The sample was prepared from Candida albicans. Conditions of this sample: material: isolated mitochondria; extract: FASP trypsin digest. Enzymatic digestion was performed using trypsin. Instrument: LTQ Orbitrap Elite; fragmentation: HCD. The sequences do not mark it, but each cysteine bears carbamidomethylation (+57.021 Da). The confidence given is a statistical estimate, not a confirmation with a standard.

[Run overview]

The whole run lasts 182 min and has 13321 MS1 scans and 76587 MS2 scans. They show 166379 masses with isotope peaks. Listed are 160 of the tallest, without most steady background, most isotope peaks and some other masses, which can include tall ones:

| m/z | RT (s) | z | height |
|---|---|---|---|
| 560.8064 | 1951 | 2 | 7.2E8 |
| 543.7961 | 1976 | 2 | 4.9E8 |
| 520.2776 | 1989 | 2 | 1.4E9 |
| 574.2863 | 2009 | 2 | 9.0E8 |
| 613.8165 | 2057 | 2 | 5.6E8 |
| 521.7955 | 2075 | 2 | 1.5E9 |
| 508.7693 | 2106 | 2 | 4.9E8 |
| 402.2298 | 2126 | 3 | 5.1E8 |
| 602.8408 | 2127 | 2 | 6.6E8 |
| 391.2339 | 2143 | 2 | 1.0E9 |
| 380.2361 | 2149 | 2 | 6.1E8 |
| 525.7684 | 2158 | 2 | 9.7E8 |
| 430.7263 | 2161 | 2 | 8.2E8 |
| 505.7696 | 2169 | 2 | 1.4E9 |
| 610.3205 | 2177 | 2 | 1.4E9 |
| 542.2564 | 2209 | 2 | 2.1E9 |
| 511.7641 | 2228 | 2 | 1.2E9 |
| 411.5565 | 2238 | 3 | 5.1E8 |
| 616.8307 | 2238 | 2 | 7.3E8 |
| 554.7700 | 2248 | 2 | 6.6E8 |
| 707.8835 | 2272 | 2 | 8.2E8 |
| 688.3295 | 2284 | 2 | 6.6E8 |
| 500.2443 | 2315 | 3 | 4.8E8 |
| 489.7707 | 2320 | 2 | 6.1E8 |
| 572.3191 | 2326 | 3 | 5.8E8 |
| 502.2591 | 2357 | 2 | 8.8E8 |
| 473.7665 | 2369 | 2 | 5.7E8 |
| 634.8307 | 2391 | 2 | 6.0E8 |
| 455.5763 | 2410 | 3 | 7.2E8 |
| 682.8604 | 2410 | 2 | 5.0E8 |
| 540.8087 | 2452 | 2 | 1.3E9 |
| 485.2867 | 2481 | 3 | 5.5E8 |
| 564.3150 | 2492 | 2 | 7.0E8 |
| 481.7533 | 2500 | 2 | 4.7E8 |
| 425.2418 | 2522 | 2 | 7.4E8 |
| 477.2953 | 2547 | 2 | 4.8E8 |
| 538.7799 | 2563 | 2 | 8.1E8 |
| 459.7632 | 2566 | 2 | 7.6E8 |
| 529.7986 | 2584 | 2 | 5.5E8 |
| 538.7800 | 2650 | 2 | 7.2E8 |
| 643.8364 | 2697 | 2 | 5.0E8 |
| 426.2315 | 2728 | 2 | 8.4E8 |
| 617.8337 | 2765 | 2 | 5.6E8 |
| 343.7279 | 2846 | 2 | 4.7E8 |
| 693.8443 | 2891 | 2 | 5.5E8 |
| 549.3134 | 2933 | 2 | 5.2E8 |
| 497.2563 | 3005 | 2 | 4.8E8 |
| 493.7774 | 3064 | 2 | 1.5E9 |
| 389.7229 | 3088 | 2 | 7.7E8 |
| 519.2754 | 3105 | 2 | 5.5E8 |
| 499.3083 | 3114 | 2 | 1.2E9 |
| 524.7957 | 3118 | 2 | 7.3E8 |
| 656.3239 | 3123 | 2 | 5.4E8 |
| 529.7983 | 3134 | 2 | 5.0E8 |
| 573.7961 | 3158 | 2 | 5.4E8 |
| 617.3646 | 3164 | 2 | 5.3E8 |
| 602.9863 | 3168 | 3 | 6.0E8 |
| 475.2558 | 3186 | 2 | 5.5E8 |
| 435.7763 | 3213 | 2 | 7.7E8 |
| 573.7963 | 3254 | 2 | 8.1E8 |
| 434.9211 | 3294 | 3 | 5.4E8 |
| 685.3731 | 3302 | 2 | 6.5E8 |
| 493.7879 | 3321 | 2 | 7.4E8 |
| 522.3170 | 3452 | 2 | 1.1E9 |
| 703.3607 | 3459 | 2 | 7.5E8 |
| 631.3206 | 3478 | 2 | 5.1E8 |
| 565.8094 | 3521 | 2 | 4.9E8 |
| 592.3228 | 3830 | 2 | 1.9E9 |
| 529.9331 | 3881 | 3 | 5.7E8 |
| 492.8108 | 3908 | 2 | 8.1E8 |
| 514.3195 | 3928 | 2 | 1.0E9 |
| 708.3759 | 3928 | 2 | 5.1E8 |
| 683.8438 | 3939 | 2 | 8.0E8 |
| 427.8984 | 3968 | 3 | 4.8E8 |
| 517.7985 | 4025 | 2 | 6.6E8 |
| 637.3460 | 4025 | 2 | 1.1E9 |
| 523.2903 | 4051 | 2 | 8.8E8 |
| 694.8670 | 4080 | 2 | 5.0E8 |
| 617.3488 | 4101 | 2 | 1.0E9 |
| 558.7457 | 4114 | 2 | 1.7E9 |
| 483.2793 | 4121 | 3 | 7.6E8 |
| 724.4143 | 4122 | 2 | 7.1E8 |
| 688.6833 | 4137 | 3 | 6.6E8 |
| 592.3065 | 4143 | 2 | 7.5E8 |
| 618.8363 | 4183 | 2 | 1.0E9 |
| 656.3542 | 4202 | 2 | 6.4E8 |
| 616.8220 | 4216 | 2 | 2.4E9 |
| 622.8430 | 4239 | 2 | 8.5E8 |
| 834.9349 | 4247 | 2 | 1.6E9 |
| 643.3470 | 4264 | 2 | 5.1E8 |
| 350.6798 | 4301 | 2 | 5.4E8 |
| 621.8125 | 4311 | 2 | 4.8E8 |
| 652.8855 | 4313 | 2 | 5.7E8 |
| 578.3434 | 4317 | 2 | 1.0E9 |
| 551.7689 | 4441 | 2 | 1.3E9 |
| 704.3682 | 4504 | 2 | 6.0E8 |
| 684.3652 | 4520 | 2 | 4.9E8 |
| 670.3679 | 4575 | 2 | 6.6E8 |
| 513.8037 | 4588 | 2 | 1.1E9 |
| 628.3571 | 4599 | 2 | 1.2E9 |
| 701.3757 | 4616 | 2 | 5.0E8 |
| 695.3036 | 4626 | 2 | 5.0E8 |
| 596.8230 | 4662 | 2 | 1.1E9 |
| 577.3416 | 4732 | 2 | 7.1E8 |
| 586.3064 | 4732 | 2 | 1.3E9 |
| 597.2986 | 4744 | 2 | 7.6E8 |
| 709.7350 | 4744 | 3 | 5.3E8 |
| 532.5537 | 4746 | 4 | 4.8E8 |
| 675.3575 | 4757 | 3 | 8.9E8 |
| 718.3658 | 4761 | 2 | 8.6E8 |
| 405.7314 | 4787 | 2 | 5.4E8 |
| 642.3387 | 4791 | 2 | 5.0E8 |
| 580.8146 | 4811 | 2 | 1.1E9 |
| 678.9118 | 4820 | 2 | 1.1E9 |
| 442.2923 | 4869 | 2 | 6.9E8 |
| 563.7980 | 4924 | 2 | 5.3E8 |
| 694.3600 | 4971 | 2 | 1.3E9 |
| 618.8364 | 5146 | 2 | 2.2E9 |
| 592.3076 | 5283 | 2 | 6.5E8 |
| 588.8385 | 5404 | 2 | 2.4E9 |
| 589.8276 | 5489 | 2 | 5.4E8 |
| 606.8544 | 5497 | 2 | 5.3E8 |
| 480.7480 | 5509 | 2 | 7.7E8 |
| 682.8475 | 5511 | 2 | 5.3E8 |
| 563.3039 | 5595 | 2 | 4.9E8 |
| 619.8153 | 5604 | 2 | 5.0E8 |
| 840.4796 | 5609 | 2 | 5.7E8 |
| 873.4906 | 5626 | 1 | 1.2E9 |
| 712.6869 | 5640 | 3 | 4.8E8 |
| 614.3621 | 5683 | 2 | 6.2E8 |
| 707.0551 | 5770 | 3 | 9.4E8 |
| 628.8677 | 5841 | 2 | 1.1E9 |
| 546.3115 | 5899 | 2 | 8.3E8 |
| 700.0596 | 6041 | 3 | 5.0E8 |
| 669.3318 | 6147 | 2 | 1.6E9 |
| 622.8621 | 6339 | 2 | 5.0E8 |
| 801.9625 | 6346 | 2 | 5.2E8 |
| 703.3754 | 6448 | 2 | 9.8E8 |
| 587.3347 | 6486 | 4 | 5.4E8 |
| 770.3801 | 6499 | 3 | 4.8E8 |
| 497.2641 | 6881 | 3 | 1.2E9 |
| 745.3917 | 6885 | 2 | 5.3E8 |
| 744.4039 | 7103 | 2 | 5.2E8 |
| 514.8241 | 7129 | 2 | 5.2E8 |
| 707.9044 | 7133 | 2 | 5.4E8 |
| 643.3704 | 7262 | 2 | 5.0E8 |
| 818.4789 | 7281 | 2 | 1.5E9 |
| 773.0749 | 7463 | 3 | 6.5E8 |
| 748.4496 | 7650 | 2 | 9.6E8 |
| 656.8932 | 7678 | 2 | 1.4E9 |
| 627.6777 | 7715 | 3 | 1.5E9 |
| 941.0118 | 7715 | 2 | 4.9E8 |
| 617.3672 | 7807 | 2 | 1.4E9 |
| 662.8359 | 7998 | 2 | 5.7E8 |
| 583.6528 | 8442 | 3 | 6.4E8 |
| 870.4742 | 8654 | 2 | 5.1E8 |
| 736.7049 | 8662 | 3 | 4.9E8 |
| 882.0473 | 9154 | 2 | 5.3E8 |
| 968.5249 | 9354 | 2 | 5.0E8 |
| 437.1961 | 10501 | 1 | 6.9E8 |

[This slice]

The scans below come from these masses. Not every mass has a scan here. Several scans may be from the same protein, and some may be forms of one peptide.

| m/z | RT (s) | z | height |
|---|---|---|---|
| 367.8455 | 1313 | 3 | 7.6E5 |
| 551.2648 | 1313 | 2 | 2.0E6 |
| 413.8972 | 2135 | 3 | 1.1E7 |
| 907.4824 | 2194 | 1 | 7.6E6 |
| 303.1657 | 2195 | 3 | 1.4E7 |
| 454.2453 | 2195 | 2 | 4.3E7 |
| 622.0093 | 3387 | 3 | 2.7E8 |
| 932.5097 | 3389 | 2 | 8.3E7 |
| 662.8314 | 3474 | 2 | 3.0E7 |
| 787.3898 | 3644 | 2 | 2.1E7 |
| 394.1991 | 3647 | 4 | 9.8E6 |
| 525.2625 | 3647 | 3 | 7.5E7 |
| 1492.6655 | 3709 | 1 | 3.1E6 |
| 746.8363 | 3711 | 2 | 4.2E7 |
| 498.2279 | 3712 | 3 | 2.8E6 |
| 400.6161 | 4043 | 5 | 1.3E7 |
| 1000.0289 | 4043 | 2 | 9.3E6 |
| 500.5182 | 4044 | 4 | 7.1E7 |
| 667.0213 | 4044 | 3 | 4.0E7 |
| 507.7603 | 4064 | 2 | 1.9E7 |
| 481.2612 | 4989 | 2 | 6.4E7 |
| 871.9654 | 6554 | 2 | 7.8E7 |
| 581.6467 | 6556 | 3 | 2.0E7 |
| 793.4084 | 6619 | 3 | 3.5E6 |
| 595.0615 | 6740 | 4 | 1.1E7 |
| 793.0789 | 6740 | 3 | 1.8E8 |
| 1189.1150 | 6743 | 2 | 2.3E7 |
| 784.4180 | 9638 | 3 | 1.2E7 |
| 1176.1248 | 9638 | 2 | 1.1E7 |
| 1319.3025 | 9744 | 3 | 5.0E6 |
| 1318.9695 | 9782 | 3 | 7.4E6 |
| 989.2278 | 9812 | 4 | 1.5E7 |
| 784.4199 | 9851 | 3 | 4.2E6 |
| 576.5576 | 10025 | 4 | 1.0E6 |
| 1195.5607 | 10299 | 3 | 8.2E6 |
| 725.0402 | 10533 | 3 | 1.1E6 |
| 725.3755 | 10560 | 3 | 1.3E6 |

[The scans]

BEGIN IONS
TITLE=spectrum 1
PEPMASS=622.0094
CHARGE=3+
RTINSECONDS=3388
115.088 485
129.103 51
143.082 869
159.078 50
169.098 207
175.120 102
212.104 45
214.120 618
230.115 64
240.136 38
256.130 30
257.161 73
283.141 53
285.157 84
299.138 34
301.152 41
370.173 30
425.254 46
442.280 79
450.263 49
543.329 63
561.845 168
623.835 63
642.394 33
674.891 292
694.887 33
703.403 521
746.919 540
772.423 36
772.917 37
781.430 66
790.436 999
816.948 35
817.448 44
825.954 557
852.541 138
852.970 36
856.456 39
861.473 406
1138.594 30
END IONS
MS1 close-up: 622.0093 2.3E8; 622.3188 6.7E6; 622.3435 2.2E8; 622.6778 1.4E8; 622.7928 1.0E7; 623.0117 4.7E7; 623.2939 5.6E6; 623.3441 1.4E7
Ions assigned:
175.120,y1
442.280,y4
543.329,y5
642.394,y6
852.541,y8
561.845,y10++
674.891,y12++
703.403,y13++
746.919,y14++
790.436,y15++
825.954,y16++
861.473,y17++
143.082,b2
214.120,b3
285.157,b4
816.948,b17++
425.254,y4-NH3
694.887,y13-NH3++
781.430,y15-H2O++
817.448,y16-NH3++
115.088,a2
257.161,a4
159.078,internal AS
212.104,internal AAS-H2O
230.115,internal AAS
301.152,internal AAAS
First choice: AAAASSGPENRPLVTPLGR, probability 99%

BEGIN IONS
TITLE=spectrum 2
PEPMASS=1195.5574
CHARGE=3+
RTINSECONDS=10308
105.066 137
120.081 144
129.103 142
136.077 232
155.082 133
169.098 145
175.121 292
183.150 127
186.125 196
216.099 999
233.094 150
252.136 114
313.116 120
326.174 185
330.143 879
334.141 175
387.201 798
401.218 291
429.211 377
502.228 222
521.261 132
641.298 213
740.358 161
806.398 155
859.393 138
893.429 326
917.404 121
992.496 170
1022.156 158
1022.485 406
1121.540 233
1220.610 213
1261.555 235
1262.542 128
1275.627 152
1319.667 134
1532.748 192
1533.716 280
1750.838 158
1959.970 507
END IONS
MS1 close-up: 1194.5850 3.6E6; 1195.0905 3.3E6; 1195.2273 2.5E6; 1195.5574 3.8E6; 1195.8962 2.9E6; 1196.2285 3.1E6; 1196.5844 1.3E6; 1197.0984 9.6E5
Ions assigned:
175.121,y1
387.201,y3
502.228,y4
859.393,y7
1261.555,y10
233.094,b2-H2O
334.141,b3-H2O
401.218,internal ITW
120.081,imm F
136.077,imm Y
First choice: YSTPAPGFGPTTFTEVLDDVNITWDKNDDPDR isolated at M+1, probability 40% or YSTPAPGFGPTTFTEVLDDVN[Deamidated]ITWDKNDDPDR, probability 15%
Deamidation and a 13C precursor both add about 1 Da.

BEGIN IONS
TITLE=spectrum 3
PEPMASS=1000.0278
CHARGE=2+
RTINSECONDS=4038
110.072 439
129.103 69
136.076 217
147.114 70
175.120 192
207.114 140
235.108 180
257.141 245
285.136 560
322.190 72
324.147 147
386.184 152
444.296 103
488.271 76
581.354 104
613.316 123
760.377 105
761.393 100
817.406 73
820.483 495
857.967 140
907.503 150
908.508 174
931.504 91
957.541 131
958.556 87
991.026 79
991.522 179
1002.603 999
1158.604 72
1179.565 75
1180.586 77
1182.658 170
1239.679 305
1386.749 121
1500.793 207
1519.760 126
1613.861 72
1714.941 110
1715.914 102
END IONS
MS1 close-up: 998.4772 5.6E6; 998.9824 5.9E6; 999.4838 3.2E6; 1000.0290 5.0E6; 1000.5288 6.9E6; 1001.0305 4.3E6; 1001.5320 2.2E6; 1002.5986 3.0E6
Ions assigned:
175.120,y1
444.296,y4
581.354,y5
820.483,y8
957.541,y9
1182.658,y11
1239.679,y12
1386.749,y13
1500.793,y14
1613.861,y15
1714.941,y16
857.967,y16++
931.504,y17++
285.136,b2
386.184,b3
613.316,b5
760.377,b6
817.406,b7
1179.565,b10
257.141,a2
991.026,prec-H2O++
991.522,prec-NH3++
110.072,imm H
First choice: HFTINFGPQHPAAHGVLR, probability 99%

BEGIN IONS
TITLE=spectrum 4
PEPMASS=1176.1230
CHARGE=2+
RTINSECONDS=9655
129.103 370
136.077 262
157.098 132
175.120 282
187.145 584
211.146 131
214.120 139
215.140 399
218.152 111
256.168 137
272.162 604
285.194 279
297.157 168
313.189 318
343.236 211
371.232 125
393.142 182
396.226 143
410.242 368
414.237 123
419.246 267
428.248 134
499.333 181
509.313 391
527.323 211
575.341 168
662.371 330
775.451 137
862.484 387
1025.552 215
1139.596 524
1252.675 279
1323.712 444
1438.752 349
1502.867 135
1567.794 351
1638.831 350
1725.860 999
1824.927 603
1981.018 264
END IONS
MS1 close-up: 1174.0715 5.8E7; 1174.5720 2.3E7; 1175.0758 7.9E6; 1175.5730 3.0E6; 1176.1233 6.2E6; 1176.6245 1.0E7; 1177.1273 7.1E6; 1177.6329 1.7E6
Ions assigned:
175.120,y1
419.246,y3
575.341,y5
662.371,y6
775.451,y7
862.484,y8
1025.552,y9
1139.596,y10
1252.675,y11
1323.712,y12
1438.752,y13
1567.794,y14
1638.831,y15
1725.860,y16
1824.927,y17
1981.018,y19
215.140,b2
272.162,b3
371.232,b4
527.323,b6
410.242,b5-H2O
509.313,b6-H2O
187.145,a2
343.236,a4
129.103,internal GV-CO
157.098,internal GV
214.120,internal GVG
256.168,internal VGV
313.189,internal GVGV
136.077,imm Y
First choice: TIGVGVVSAEDALNYSLSGVMLR, probability 99%

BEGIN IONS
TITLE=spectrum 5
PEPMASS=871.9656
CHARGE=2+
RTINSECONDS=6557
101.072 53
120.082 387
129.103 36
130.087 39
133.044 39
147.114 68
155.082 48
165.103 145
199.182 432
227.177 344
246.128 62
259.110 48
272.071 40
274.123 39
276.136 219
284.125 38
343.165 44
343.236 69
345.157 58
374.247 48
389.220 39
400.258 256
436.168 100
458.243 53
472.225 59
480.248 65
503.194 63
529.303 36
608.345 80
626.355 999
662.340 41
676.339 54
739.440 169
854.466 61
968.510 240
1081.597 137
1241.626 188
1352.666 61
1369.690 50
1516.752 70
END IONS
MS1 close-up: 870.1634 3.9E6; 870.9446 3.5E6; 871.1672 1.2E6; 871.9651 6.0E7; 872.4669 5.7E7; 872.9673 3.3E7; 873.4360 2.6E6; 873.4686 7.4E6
Ions assigned:
147.114,y1
343.236,y3
400.258,y4
529.303,y5
626.355,y6
739.440,y7
854.466,y8
968.510,y9
1081.597,y10
1241.626,y11
1369.690,y12
1516.752,y13
227.177,b2
374.247,b3
662.340,b5
129.103,y1-H2O
130.087,y1-NH3
608.345,y6-H2O
1352.666,y12-NH3
676.339,y12-H2O++
199.182,a2
155.082,internal GP
246.128,internal CI-CO
274.123,internal CI
276.136,internal FQ
284.125,internal PEG
343.165,internal IND
389.220,internal IFQ
436.168,internal FQC
480.248,internal PEGPV
503.194,internal CIND
101.072,imm Q
120.082,imm F
133.044,imm C(cam)
First choice: IIFQCINDIPEGPVK, probability 99%

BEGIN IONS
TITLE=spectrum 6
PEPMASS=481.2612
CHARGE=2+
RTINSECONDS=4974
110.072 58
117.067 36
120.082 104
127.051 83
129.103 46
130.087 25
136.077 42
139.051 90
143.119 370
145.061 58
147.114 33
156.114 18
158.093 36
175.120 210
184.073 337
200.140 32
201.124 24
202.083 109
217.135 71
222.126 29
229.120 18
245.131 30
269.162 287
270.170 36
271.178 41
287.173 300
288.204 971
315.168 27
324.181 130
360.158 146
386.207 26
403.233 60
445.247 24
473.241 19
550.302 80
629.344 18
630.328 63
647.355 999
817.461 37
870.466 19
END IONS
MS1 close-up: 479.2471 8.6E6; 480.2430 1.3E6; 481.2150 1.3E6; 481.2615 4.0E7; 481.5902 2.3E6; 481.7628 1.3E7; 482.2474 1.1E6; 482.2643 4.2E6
Ions assigned:
175.120,y1
288.204,y2
403.233,y3
550.302,y4
647.355,y5
324.181,y5++
817.461,y7
145.061,b2
202.083,b3
315.168,b4
158.093,y1-NH3
271.178,y2-NH3
386.207,y3-NH3
629.344,y5-H2O
630.328,y5-NH3
127.051,b2-H2O
184.073,b3-H2O
117.067,a2
287.173,a4
201.124,internal DI-CO
217.135,internal PF-CO
229.120,internal DI
245.131,internal PF
360.158,internal PFD
473.241,internal IPFD
120.082,imm F
First choice: GSGIPFDIR, probability 99%

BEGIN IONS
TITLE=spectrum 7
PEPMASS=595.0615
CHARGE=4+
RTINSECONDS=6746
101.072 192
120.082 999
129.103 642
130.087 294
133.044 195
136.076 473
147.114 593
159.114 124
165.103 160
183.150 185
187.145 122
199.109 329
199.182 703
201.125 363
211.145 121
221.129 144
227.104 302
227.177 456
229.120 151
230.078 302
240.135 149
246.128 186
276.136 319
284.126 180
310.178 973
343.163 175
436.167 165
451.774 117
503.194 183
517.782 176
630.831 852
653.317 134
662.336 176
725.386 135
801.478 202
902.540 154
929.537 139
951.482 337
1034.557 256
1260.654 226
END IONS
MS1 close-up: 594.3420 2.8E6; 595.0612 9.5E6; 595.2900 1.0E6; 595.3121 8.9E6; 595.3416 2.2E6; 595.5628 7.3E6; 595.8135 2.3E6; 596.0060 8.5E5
Compared with scan 5, this peptide measures about 634.30 Da heavier. Shared peaks include scan 5's b2, b5 and y1. Shifted by that mass: that scan's y4 to 1034.557 (y9 here), y6 to 1260.654 (y11 here).
Ions assigned:
147.114,y1
310.178,y2
653.317,y5
1034.557,y9
517.782,y9++
1260.654,y11
630.831,y11++
227.177,b2
662.336,b5
129.103,y1-H2O
130.087,y1-NH3
199.182,a2
183.150,internal IP-CO
199.109,internal PE-CO
201.125,internal DI-CO
211.145,internal IP
227.104,internal PE
229.120,internal DI
230.078,internal ND
276.136,internal FQ
284.126,internal PEG
343.163,internal IND
436.167,internal FQC
503.194,internal CIND
101.072,imm Q
120.082,imm F
133.044,imm C(cam)
136.076,imm Y
First choice: IIFQCINDIPEGPVKVEDYK, probability 90%

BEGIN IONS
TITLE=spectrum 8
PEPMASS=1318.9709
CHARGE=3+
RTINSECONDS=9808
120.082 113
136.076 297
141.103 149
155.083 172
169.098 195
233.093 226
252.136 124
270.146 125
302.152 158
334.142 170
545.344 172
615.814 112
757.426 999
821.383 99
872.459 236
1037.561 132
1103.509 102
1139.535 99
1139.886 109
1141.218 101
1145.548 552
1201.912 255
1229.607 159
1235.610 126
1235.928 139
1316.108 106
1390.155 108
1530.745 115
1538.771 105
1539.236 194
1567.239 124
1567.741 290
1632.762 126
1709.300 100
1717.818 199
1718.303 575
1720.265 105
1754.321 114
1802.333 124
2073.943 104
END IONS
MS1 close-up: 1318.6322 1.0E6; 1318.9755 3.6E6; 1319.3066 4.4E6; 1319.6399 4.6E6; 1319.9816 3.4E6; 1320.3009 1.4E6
Ions assigned:
545.344,y4
757.426,y6
872.459,y7
1229.607,y10
1530.745,y12
2073.943,y17
1316.108,y22++
1539.236,y26++
1567.741,y27++
1718.303,y30++
1802.333,y32++
1201.912,y32+++
821.383,b8
1632.762,y28-NH3++
1709.300,y30-H2O++
233.093,b2-H2O
334.142,b3-H2O
141.103,internal PA-CO
155.083,internal PG
169.098,internal PA
252.136,internal TPA-H2O
270.146,internal TPA
302.152,internal PGF
120.082,imm F
136.076,imm Y
First choice: YSTPAPGFGPTTFTEVLDDVN[Deamidated]ITWDKNDDPDRLEK, probability 55% or YSTPAPGFGPTTFTEVLDDVNITWDKN[Deamidated]DDPDRLEK, probability 10%
These differ only in where the modification sits.

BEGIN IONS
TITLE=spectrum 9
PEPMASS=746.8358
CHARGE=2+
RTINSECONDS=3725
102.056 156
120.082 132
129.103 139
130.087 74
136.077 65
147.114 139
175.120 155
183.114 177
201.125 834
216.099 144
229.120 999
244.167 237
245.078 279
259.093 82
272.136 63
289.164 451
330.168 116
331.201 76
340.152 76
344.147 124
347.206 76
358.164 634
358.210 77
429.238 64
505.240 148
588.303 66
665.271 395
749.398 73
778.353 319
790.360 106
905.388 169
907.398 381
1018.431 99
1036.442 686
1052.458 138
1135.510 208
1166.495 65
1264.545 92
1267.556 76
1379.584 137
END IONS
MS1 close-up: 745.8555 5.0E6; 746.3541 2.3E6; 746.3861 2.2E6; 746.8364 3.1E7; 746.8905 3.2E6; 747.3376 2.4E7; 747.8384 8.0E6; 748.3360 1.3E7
Ions assigned:
175.120,y1
289.164,y2
505.240,y4
665.271,y5
778.353,y6
907.398,y7
1036.442,y8
1135.510,y9
1264.545,y10
1379.584,y11
229.120,b2
358.164,b3
272.136,y2-NH3
1018.431,y8-H2O
340.152,b3-H2O
201.125,a2
330.168,a3
245.078,internal DE
259.093,internal EE
344.147,internal DEV
102.056,imm E
First choice: IDEVEELCTDNR, probability 99%

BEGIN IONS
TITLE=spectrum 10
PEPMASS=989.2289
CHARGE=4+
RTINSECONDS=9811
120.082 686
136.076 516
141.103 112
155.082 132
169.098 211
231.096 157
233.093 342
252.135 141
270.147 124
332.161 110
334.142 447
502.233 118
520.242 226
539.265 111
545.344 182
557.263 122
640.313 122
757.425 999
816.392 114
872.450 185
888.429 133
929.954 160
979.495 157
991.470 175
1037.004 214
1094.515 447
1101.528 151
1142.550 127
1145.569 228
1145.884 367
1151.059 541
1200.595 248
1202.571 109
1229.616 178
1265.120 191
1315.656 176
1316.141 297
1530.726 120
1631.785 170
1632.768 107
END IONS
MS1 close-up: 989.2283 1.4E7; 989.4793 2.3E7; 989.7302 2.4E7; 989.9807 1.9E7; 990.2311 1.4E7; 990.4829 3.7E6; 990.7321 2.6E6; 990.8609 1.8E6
Ions assigned:
545.344,y4
757.425,y6
872.450,y7
1101.528,y9
1229.616,y10
1530.726,y12
1631.785,y13
816.392,y13++
929.954,y15++
979.495,y16++
1037.004,y17++
1094.515,y18++
1151.059,y19++
1200.595,y20++
1265.120,y21++
1315.656,y22++
1145.569,y30+++
520.242,b5
1142.550,y19-NH3++
233.093,b2-H2O
334.142,b3-H2O
502.233,b5-H2O
141.103,internal PA-CO
155.082,internal PG
169.098,internal PA
252.135,internal TPA-H2O
270.147,internal TPA
120.082,imm F
136.076,imm Y
First choice: YSTPAPGFGPTTFTEVLDDVNITWDKNDDPDRLEK, probability 90%

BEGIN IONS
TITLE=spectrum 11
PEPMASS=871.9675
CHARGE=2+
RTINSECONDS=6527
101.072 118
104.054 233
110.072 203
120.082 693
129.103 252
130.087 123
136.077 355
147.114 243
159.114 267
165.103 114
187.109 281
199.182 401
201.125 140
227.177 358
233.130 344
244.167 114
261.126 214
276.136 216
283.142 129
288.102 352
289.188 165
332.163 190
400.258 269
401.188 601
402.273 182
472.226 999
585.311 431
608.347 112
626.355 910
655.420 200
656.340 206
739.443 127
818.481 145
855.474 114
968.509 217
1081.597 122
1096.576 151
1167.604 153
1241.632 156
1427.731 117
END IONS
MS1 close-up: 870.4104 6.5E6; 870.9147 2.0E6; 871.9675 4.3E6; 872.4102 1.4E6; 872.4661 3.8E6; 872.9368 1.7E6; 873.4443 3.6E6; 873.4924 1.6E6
The same precursor as scan 5. The peaks in common include that scan's b2, y1, y4, y6, y7, y9, y10 and y11.
Ions assigned:
147.114,y1
400.258,y4
626.355,y6
739.443,y7
968.509,y9
1081.597,y10
1241.632,y11
227.177,b2
129.103,y1-H2O
130.087,y1-NH3
608.347,y6-H2O
199.182,a2
101.072,imm Q
120.082,imm F
First choice: IIFQCINDIPEGPVK, probability 99%

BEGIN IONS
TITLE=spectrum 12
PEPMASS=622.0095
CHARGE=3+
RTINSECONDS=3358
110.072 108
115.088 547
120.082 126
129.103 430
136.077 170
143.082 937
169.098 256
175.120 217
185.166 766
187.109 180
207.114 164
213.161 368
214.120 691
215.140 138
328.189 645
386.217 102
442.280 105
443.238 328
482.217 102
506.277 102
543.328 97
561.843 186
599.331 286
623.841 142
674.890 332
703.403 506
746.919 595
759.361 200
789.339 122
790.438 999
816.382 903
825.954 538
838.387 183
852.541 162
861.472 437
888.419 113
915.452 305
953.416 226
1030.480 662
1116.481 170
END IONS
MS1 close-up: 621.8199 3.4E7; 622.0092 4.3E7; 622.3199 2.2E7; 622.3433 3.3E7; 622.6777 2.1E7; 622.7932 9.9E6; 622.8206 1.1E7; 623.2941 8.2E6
The same precursor as scan 1. Recurring here: that scan's y8, y10++, y12++, y13++, y14++, y15++, y16++ and y17++.
Ions assigned:
175.120,y1
442.280,y4
543.328,y5
852.541,y8
561.843,y10++
674.890,y12++
703.403,y13++
746.919,y14++
790.438,y15++
825.954,y16++
861.472,y17++
143.082,b2
214.120,b3
115.088,a2
185.166,internal LV-CO
213.161,internal LV
First choice: AAAASSGPENRPLVTPLGR, probability 99%

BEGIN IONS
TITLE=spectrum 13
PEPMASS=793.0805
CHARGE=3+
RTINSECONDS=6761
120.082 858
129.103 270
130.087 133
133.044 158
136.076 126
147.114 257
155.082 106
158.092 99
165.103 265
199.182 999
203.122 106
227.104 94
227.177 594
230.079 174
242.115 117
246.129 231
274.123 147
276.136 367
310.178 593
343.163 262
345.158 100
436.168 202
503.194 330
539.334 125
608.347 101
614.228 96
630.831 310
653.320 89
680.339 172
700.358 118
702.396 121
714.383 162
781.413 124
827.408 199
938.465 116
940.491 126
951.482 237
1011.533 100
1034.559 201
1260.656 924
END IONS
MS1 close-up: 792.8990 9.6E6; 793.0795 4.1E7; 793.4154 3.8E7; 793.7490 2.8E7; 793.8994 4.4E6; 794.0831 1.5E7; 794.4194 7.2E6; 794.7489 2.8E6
Same neutral mass as scan 7, in a different charge state and at about the same time. The peaks in common include that scan's b2, y1, y2, y5, y9, y11 and y11++.
Ions assigned:
147.114,y1
310.178,y2
653.320,y5
781.413,y6
1034.559,y9
1260.656,y11
630.831,y11++
938.465,y16++
227.177,b2
129.103,y1-H2O
130.087,y1-NH3
199.182,a2
155.082,internal GP
227.104,internal PE
230.079,internal ND
246.129,internal CI-CO
274.123,internal CI
276.136,internal FQ
343.163,internal IND
436.168,internal FQC
503.194,internal CIND
608.347,internal PEGPVK
120.082,imm F
133.044,imm C(cam)
136.076,imm Y
First choice: IIFQCINDIPEGPVKVEDYK, probability 90%
Probably mixed in: NAPGSFALFGGNSFAK (2+, m/z 792.90): y7 680.339, y8 827.408, y9 940.491, y10 1011.533

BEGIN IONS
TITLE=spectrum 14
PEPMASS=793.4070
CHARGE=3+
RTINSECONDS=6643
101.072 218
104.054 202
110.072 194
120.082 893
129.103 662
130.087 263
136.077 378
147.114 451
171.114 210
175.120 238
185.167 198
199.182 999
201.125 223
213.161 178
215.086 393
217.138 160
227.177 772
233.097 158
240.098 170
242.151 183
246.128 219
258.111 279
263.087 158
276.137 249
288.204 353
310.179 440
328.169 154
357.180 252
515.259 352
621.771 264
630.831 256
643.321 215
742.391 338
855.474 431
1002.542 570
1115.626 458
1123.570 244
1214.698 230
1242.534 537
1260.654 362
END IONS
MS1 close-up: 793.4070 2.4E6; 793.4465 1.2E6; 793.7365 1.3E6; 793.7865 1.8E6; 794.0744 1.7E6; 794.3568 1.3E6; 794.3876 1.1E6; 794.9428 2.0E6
Ions assigned:
147.114,y1
310.179,y2
1260.654,y11
630.831,y11++
227.177,b2
129.103,y1-H2O
130.087,y1-NH3
199.182,a2
101.072,imm Q
120.082,imm F
136.077,imm Y
First choice: IIFQCIN[Deamidated]DIPEGPVKVEDYK, probability 40% or IIFQ[Deamidated]CINDIPEGPVKVEDYK, probability 10%
These differ only in where the modification sits.

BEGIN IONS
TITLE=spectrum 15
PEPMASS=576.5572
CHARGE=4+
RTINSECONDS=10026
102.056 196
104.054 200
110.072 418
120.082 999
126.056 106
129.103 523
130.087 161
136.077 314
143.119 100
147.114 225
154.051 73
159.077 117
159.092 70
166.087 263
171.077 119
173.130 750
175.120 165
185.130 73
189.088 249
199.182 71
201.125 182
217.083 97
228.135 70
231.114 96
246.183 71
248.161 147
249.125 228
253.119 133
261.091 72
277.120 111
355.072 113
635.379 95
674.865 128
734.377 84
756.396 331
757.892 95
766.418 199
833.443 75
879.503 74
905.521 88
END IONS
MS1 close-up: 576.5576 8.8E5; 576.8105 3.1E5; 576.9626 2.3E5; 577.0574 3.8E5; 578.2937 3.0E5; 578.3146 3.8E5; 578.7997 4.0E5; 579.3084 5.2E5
Ions assigned:
147.114,y1
248.161,y2
905.521,y7
201.125,b2
129.103,y1-H2O
130.087,y1-NH3
173.130,a2
185.130,internal AL
231.114,internal FT-H2O
249.125,internal FT
261.091,internal ME
102.056,imm E
104.054,imm M
110.072,imm H
120.082,imm F
First choice: SLMKEDMEALIHHFLLFTK, probability 60%

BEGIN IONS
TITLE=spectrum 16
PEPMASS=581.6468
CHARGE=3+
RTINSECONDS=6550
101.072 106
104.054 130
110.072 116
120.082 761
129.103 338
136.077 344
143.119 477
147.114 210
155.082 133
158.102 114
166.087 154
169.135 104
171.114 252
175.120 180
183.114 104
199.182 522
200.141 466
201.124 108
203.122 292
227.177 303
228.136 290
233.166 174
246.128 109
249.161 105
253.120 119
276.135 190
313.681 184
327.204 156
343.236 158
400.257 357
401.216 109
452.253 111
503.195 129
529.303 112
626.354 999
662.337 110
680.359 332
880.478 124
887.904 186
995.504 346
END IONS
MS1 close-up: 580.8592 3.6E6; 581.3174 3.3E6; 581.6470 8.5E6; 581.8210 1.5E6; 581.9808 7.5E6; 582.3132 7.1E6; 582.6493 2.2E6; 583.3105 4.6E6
Same neutral mass as scan 11, at another charge and at about the same time. Shared peaks include scan 11's b2, y1, y4 and y6.
Ions assigned:
147.114,y1
343.236,y3
400.257,y4
529.303,y5
626.354,y6
313.681,y6++
227.177,b2
662.337,b5
129.103,y1-H2O
199.182,a2
503.195,internal CIND
101.072,imm Q
120.082,imm F
First choice: IIFQCINDIPEGPVK, probability 99%

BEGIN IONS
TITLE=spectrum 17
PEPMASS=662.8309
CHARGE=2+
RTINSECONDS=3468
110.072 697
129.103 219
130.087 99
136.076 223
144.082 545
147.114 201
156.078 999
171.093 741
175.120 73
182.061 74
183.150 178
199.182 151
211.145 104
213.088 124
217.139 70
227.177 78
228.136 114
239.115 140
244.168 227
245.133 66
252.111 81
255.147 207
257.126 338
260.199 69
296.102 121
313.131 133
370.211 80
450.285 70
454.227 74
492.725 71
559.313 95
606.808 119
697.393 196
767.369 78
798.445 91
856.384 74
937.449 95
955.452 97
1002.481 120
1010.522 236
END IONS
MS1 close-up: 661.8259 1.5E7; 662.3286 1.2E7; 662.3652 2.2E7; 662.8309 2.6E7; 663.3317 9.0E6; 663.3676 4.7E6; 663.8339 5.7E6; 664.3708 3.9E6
Ions assigned:
156.078,y1
257.126,y2
370.211,y3
492.725,y8++
227.177,b2
856.384,b7
955.452,b8
239.115,y2-H2O
937.449,b8-H2O
199.182,a2
110.072,imm H
First choice: ILNHCMSVLTH, probability 99%

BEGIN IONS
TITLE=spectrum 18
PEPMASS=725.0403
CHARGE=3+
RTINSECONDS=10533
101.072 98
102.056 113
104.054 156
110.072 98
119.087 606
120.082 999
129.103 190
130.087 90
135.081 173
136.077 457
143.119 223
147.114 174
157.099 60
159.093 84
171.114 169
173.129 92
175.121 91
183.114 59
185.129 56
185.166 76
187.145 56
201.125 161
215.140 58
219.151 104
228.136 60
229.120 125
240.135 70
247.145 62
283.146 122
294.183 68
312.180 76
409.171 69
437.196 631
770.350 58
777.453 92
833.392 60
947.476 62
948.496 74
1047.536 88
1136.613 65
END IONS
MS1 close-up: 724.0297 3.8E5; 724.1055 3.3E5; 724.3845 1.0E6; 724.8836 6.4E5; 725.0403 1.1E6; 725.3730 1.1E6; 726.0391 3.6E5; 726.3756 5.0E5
Ions assigned:
147.114,y1
777.453,y7
229.120,b2
129.103,y1-H2O
130.087,y1-NH3
201.125,a2
102.056,imm E
104.054,imm M
120.082,imm F
136.077,imm Y
First choice: LDYVSMMTNELVFALAVEK, probability 60%

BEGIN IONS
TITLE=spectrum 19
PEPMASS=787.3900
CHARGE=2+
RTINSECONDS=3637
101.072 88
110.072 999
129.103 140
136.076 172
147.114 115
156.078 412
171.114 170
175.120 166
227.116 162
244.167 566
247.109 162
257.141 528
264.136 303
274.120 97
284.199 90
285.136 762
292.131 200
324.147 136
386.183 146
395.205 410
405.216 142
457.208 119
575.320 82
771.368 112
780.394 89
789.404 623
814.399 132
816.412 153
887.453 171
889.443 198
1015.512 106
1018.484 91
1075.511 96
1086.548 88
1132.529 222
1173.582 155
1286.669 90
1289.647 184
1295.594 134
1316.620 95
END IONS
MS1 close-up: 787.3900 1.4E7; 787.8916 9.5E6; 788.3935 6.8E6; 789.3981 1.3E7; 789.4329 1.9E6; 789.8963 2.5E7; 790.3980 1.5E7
Relative to scan 3, the neutral mass is about 425.28 Da lighter. Recurring here: scan 3's b2 and b3. Shifted by that mass: scan 3's y5 to 156.078 (y1 here), y8 to 395.205 (y4 here), y12 to 814.399 (y8 here), y14 to 1075.511 (y10 here), y16 to 1289.647 (y12 here).
Ions assigned:
156.078,y1
227.116,y2
395.205,y4
814.399,y8
1075.511,y10
1289.647,y12
285.136,b2
386.183,b3
257.141,a2
101.072,imm Q
110.072,imm H
First choice: HFTINFGPQHPAAH, probability 99%

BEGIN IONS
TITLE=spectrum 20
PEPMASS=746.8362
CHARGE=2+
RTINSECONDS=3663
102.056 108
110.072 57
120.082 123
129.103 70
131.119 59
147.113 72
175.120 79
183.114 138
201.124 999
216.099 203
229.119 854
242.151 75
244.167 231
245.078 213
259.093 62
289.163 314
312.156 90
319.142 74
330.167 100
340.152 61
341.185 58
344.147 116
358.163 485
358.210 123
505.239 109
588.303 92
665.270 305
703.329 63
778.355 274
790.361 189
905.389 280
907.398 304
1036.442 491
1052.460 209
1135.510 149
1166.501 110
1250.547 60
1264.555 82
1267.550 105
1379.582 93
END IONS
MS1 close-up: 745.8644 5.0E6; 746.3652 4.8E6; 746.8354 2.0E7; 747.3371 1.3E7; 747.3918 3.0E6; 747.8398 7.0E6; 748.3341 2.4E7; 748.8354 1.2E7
The same precursor as scan 9. Shared peaks include scan 9's y4, y5, y6, y7, y8, y9, y10 and y11.
Ions assigned:
175.120,y1
289.163,y2
505.239,y4
665.270,y5
778.355,y6
907.398,y7
1036.442,y8
1135.510,y9
1264.555,y10
1379.582,y11
229.119,b2
358.163,b3
340.152,b3-H2O
201.124,a2
330.167,a3
245.078,internal DE
259.093,internal EE
344.147,internal DEV
102.056,imm E
First choice: IDEVEELCTDNR, probability 99%

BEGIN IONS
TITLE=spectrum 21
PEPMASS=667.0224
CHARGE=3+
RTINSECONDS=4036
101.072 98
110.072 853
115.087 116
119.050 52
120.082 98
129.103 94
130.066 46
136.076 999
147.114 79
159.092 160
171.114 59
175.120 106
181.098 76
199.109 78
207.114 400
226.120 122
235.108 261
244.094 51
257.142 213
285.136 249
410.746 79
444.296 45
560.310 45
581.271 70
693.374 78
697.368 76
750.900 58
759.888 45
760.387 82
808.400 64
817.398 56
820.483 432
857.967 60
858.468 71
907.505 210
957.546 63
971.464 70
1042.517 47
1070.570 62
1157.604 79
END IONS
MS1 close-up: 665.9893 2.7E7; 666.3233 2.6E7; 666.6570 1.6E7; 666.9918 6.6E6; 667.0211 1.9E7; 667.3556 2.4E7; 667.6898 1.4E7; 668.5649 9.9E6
The same neutral mass as scan 3, in a different charge state and at about the same time. Recurring here: that scan's b2, b6, b7, y1, y4, y8, y9 and y16++.
Ions assigned:
175.120,y1
444.296,y4
820.483,y8
410.746,y8++
957.546,y9
750.900,y14++
857.967,y16++
285.136,b2
760.387,b6
817.398,b7
1042.517,b9
257.142,a2
226.120,internal PQ
101.072,imm Q
110.072,imm H
120.082,imm F
858.468,y16++ 13C
First choice: HFTINFGPQHPAAHGVLR, probability 90%

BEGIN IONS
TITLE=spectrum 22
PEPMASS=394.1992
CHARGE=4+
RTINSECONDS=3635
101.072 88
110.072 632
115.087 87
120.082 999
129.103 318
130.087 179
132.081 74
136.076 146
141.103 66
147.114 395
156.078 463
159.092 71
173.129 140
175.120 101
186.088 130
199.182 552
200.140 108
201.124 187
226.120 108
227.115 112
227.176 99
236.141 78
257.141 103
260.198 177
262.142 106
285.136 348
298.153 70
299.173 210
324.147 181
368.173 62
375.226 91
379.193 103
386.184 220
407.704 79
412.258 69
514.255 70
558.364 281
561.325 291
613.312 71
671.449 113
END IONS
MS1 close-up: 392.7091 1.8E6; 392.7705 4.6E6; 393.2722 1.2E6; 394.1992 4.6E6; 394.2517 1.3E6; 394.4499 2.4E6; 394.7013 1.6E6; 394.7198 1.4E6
Same neutral mass as scan 19, at another charge and at about the same time. The peaks in common include that scan's b2, b3, y1 and y2.
Ions assigned:
156.078,y1
227.115,y2
298.153,y3
379.193,y7++
407.704,y8++
285.136,b2
386.184,b3
613.312,b5
368.173,b3-H2O
257.141,a2
226.120,internal PQ
101.072,imm Q
110.072,imm H
120.082,imm F
First choice: HFTINFGPQHPAAH, probability 99%

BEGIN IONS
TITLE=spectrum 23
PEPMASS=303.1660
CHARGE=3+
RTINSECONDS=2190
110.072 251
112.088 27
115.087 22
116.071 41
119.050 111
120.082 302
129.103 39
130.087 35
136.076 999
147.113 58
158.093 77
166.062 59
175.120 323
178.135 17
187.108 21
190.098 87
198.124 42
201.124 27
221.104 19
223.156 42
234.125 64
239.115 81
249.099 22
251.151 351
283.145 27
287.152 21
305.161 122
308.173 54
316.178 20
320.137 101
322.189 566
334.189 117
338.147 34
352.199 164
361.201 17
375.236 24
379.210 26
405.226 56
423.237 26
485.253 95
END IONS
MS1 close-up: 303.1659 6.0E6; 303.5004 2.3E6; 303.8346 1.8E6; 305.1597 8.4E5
Ions assigned:
175.120,y1
322.189,y2
485.253,y3
251.151,b2
352.199,b3
423.237,b4
158.093,y1-NH3
305.161,y2-NH3
334.189,b3-H2O
405.226,b4-H2O
223.156,a2
221.104,internal HT-H2O
239.115,internal HT
110.072,imm H
112.088,imm R-NH3
120.082,imm F
136.076,imm Y
First choice: LHTAYFR, probability 98%

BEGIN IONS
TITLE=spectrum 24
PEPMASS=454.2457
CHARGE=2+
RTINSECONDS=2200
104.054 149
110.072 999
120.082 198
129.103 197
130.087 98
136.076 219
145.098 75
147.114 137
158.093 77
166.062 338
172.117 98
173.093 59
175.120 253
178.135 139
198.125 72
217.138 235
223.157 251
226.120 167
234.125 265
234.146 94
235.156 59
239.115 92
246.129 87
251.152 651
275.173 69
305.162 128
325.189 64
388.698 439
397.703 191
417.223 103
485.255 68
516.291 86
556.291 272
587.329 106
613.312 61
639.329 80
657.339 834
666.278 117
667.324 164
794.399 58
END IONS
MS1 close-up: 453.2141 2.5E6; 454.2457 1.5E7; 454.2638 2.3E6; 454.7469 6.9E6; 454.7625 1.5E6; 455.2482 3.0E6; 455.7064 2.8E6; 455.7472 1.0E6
The same neutral mass as scan 23, in a different charge state and at about the same time. Shared peaks include that scan's b2, y1 and y3.
Ions assigned:
175.120,y1
485.255,y3
556.291,y4
657.339,y5
794.399,y6
397.703,y6++
251.152,b2
158.093,y1-NH3
305.162,y2-NH3
639.329,y5-H2O
388.698,y6-H2O++
223.157,a2
145.098,internal TA-CO
173.093,internal TA
239.115,internal HT
110.072,imm H
120.082,imm F
136.076,imm Y
First choice: LHTAYFR, probability 99%

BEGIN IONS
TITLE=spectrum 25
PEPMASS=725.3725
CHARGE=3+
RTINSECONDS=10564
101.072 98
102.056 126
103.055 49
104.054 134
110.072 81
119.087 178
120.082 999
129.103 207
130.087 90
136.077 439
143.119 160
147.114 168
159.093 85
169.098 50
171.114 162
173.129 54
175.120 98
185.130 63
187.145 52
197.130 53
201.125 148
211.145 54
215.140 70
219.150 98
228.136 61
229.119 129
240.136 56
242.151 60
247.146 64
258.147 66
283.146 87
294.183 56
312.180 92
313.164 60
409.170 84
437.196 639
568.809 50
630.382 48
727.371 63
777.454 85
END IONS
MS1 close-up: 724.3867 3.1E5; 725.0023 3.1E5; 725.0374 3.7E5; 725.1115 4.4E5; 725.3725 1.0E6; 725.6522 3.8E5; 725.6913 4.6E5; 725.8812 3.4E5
Ions assigned:
147.114,y1
630.382,y6
777.454,y7
229.119,b2
129.103,y1-H2O
130.087,y1-NH3
258.147,y2-H2O
201.125,a2
143.119,internal AV-CO
171.114,internal AV
185.130,internal AL
219.150,internal VF-CO
247.146,internal VF
102.056,imm E
104.054,imm M
120.082,imm F
136.077,imm Y
First choice: LDYVSMMTNELVFALAVEK isolated at M+1, probability 60%

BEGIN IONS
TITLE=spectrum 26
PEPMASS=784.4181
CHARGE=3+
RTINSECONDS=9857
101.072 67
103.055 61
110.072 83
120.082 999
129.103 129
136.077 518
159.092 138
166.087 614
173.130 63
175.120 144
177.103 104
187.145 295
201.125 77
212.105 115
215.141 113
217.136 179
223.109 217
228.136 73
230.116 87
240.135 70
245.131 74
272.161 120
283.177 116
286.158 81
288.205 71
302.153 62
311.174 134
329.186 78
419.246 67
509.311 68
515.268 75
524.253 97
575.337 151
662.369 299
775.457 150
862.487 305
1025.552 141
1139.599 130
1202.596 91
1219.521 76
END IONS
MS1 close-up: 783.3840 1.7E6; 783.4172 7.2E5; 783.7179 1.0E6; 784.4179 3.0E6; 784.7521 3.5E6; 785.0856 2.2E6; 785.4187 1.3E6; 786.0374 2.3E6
The same neutral mass as scan 4, at another charge, but 3 min later. Shared peaks include scan 4's y1, y3, y5, y6, y7, y8, y9 and y10.
Ions assigned:
175.120,y1
288.205,y2
419.246,y3
575.337,y5
662.369,y6
775.457,y7
862.487,y8
1025.552,y9
1139.599,y10
215.141,b2
272.161,b3
509.311,b6-H2O
187.145,a2
136.077,imm Y
First choice: TIGVGVVSAEDALNYSLSGVMLR, probability 99%

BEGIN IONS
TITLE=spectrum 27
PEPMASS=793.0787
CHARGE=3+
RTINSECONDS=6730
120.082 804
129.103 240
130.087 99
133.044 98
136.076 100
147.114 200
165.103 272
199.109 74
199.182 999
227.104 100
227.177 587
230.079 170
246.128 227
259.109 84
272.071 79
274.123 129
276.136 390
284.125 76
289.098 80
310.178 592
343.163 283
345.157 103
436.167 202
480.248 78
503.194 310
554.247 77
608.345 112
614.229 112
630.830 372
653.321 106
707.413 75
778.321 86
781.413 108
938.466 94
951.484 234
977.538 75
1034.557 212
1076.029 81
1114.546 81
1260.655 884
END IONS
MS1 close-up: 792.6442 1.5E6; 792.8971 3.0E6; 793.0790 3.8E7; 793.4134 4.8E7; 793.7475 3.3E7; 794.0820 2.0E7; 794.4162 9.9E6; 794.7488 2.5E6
The same neutral mass as scan 7, in a different charge state and at about the same time. Shared peaks include that scan's b2, y1, y2, y5, y9, y11 and y11++.
Ions assigned:
147.114,y1
310.178,y2
554.247,y4
653.321,y5
781.413,y6
977.538,y8
1034.557,y9
1260.655,y11
630.830,y11++
938.466,y16++
1076.029,y18++
227.177,b2
129.103,y1-H2O
130.087,y1-NH3
199.182,a2
199.109,internal PE-CO
227.104,internal PE
230.079,internal ND
246.128,internal CI-CO
274.123,internal CI
276.136,internal FQ
284.125,internal PEG
289.098,internal QC
343.163,internal IND
436.167,internal FQC
480.248,internal PEGPV
503.194,internal CIND
608.345,internal PEGPVK
120.082,imm F
133.044,imm C(cam)
136.076,imm Y
First choice: IIFQCINDIPEGPVKVEDYK, probability 99%

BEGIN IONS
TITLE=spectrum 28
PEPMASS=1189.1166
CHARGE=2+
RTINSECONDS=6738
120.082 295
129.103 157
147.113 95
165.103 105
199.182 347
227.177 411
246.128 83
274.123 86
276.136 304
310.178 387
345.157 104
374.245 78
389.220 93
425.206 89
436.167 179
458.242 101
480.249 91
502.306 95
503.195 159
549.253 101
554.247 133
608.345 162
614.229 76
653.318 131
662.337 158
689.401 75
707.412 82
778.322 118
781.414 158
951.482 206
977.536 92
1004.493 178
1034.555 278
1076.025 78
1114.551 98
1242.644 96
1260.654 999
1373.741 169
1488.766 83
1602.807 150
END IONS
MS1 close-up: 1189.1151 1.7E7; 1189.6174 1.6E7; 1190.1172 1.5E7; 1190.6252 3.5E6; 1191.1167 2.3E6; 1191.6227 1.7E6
The same neutral mass as scan 13, in a different charge state and at about the same time. The peaks in common include scan 13's b2, y1, y2, y5, y6, y9 and y11.
Ions assigned:
147.113,y1
310.178,y2
425.206,y3
554.247,y4
653.318,y5
781.414,y6
977.536,y8
1034.555,y9
1260.654,y11
1373.741,y12
1488.766,y13
1602.807,y14
1076.025,y18++
227.177,b2
374.245,b3
502.306,b4
662.337,b5
1004.493,b8
129.103,y1-H2O
1242.644,y11-H2O
199.182,a2
246.128,internal CI-CO
274.123,internal CI
276.136,internal FQ
389.220,internal IFQ
436.167,internal FQC
480.249,internal PEGPV
503.195,internal CIND
549.253,internal IFQC
608.345,internal PEGPVK
120.082,imm F
First choice: IIFQCINDIPEGPVKVEDYK, probability 99%

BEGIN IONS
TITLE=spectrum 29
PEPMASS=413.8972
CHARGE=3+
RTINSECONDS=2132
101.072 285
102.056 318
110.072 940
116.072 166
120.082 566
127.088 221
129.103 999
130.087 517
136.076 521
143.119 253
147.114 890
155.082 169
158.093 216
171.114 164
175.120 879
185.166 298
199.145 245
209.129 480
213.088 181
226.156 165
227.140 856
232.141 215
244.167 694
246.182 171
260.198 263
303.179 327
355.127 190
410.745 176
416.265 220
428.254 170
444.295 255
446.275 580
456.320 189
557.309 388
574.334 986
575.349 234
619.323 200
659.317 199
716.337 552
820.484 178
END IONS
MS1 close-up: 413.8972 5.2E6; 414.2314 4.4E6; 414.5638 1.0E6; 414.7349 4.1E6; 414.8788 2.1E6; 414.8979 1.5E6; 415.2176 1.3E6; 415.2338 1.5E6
Relative to scan 3, this peptide measures about 759.37 Da lighter. The peaks in common include scan 3's y1, y4 and y8.
Ions assigned:
175.120,y1
444.295,y4
820.484,y8
410.745,y8++
155.082,b2
158.093,y1-NH3
127.088,a2
101.072,imm Q
110.072,imm H
First choice: GPQHPAAHGVLR, probability 80%

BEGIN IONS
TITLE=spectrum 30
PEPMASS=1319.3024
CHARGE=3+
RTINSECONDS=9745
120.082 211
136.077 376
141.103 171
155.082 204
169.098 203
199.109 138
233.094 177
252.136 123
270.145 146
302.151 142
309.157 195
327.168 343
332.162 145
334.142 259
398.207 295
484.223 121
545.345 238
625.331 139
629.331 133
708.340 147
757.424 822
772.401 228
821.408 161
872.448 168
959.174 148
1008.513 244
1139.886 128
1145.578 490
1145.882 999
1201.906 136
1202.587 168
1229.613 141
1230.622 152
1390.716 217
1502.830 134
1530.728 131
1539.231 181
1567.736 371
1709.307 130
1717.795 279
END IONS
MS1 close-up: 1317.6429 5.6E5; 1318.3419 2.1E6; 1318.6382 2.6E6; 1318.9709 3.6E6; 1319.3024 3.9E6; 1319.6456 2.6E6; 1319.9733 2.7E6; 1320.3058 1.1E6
Ions assigned:
545.345,y4
757.424,y6
872.448,y7
1229.613,y10
1530.728,y12
1539.231,y26++
1567.736,y27++
1201.906,y32+++
1709.307,y30-H2O++
233.094,b2-H2O
334.142,b3-H2O
252.136,internal TPA-H2O
270.145,internal TPA
302.151,internal PGF
120.082,imm F
136.077,imm Y
1230.622,y10 13C
First choice: YSTPAPGFGPTTFTEVLDDVN[Deamidated]ITWDKNDDPDRLEK isolated at M+1, probability 50% or YSTPAPGFGPTTFTEVLDDVNITWDKNDDPDRLEK isolated at M+2, probability 5%
Deamidation and a 13C precursor both add about 1 Da.

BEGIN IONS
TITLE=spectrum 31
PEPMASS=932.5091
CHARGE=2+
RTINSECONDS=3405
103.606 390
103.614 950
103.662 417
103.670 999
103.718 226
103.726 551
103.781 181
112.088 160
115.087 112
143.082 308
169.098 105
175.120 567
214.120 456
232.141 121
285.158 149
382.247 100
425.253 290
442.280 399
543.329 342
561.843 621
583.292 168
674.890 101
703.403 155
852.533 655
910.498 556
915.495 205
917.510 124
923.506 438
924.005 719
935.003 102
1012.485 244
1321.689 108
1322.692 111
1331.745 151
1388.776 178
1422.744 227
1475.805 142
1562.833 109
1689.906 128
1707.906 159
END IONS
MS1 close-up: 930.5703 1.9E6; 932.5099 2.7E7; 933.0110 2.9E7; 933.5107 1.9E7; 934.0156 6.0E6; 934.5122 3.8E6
The same neutral mass as scan 1, at another charge and at about the same time. Recurring here: scan 1's b4, y1, y4, y5, y8, y10++, y12++ and y13++.
Ions assigned:
175.120,y1
232.141,y2
442.280,y4
543.329,y5
852.533,y8
561.843,y10++
674.890,y12++
703.403,y13++
143.082,b2
214.120,b3
285.158,b4
1012.485,b11
1321.689,b14
1422.744,b15
1689.906,b18
425.253,y4-NH3
1331.745,y12-NH3
1388.776,y13-NH3
1475.805,y14-NH3
1562.833,y15-NH3
115.087,a2
923.506,prec-H2O++
924.005,prec-NH3++
112.088,imm R-NH3
1322.692,b14 13C
First choice: AAAASSGPENRPLVTPLGR, probability 99%

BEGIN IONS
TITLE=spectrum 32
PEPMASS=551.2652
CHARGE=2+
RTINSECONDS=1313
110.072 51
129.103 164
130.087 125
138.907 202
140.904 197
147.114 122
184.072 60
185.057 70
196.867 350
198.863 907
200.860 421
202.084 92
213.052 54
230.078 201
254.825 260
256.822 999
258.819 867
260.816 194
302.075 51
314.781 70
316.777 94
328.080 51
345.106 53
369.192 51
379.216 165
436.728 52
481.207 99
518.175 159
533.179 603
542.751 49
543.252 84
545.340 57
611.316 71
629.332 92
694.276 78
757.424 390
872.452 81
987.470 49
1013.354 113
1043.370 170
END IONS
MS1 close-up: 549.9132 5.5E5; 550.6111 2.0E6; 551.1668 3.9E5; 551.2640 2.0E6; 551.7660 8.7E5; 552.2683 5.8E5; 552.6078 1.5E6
Compared with scan 10, the neutral mass is about 2852.37 Da lighter. The peaks in common include that scan's y4, y6 and y7.
Ions assigned:
147.114,y1
545.340,y4
757.424,y6
379.216,y6++
872.452,y7
436.728,y7++
987.470,y8
230.078,b2
345.106,b3
129.103,y1-H2O
130.087,y1-NH3
213.052,b2-NH3
328.080,b3-NH3
202.084,a2
542.751,prec-NH3++
First choice: NDDPDRLEK, probability 99%

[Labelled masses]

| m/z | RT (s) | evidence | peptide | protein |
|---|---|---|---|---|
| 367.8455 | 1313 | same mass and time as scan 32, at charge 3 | NDDPDRLEK | NUC2 |
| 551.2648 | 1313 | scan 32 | NDDPDRLEK | NUC2 |
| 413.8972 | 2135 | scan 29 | GPQHPAAHGVLR (uncertain) | NUC2, if the peptide is right |
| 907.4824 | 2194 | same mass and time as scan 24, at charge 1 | LHTAYFR | NUC2 |
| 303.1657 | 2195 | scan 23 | LHTAYFR | NUC2 |
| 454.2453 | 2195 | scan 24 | LHTAYFR | NUC2 |
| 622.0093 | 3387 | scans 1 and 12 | AAAASSGPENRPLVTPLGR | NUC2 |
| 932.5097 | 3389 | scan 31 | AAAASSGPENRPLVTPLGR | NUC2 |
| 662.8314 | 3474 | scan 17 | ILNHCMSVLTH | NUC2 |
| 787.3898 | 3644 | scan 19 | HFTINFGPQHPAAH | NUC2 |
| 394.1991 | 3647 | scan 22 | HFTINFGPQHPAAH | NUC2 |
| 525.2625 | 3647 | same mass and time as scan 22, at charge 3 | HFTINFGPQHPAAH | NUC2 |
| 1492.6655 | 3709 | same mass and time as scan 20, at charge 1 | IDEVEELCTDNR | NUC2 |
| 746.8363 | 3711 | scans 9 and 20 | IDEVEELCTDNR | NUC2 |
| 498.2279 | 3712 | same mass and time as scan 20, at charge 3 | IDEVEELCTDNR | NUC2 |
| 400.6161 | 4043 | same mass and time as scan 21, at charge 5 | HFTINFGPQHPAAHGVLR | NUC2 |
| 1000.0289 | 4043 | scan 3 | HFTINFGPQHPAAHGVLR | NUC2 |
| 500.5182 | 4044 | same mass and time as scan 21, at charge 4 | HFTINFGPQHPAAHGVLR | NUC2 |
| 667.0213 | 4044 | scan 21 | HFTINFGPQHPAAHGVLR | NUC2 |
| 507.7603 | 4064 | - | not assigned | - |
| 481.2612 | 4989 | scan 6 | GSGIPFDIR | NUC2 |
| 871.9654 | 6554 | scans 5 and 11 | IIFQCINDIPEGPVK | NUC2 |
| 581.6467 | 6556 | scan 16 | IIFQCINDIPEGPVK | NUC2 |
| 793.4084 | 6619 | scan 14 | IIFQCIN[Deamidated]DIPEGPVKVEDYK (only a guess) | NUC2, if the peptide is right |
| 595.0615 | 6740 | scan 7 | IIFQCINDIPEGPVKVEDYK | NUC2 |
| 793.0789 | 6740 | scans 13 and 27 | IIFQCINDIPEGPVKVEDYK | NUC2 |
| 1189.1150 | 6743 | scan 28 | IIFQCINDIPEGPVKVEDYK | NUC2 |
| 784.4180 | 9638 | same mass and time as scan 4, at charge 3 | TIGVGVVSAEDALNYSLSGVMLR | NUC2 |
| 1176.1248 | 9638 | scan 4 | TIGVGVVSAEDALNYSLSGVMLR | NUC2 |
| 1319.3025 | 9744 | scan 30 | YSTPAPGFGPTTFTEVLDDVN[Deamidated]ITWDKNDDPDRLEK isolated at M+1 (uncertain) | NUC2, if the peptide is right |
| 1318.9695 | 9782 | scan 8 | YSTPAPGFGPTTFTEVLDDVN[Deamidated]ITWDKNDDPDRLEK (uncertain) | NUC2, if the peptide is right |
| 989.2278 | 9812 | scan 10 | YSTPAPGFGPTTFTEVLDDVNITWDKNDDPDRLEK | NUC2 |
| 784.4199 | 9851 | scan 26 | TIGVGVVSAEDALNYSLSGVMLR | NUC2 |
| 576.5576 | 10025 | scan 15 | SLMKEDMEALIHHFLLFTK (uncertain) | NUC2, if the peptide is right |
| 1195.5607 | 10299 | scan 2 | YSTPAPGFGPTTFTEVLDDVNITWDKNDDPDR isolated at M+1 (only a guess) | NUC2, if the peptide is right |
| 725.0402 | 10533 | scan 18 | LDYVSMMTNELVFALAVEK (uncertain) | NUC2, if the peptide is right |
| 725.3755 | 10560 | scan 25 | LDYVSMMTNELVFALAVEK isolated at M+1 (uncertain) | NUC2, if the peptide is right |

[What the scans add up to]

- Scans 1, 3, 4, 5, 6, 7, 9, 10, 11, 12, 13, 16, 17, 19, 20, 21, 22, 23, 24, 26, 27, 28, 31 and 32: 12 peptides of Nuc2p (NUC2, Q5AH07). These scans cover residues 30-48, 53-87, 94-111, 195-205, 237-243, 270-281, 287-318 and 358-377 of its 478 residues. Scans 2, 8, 14, 15, 18, 25, 29 and 30 may belong here too.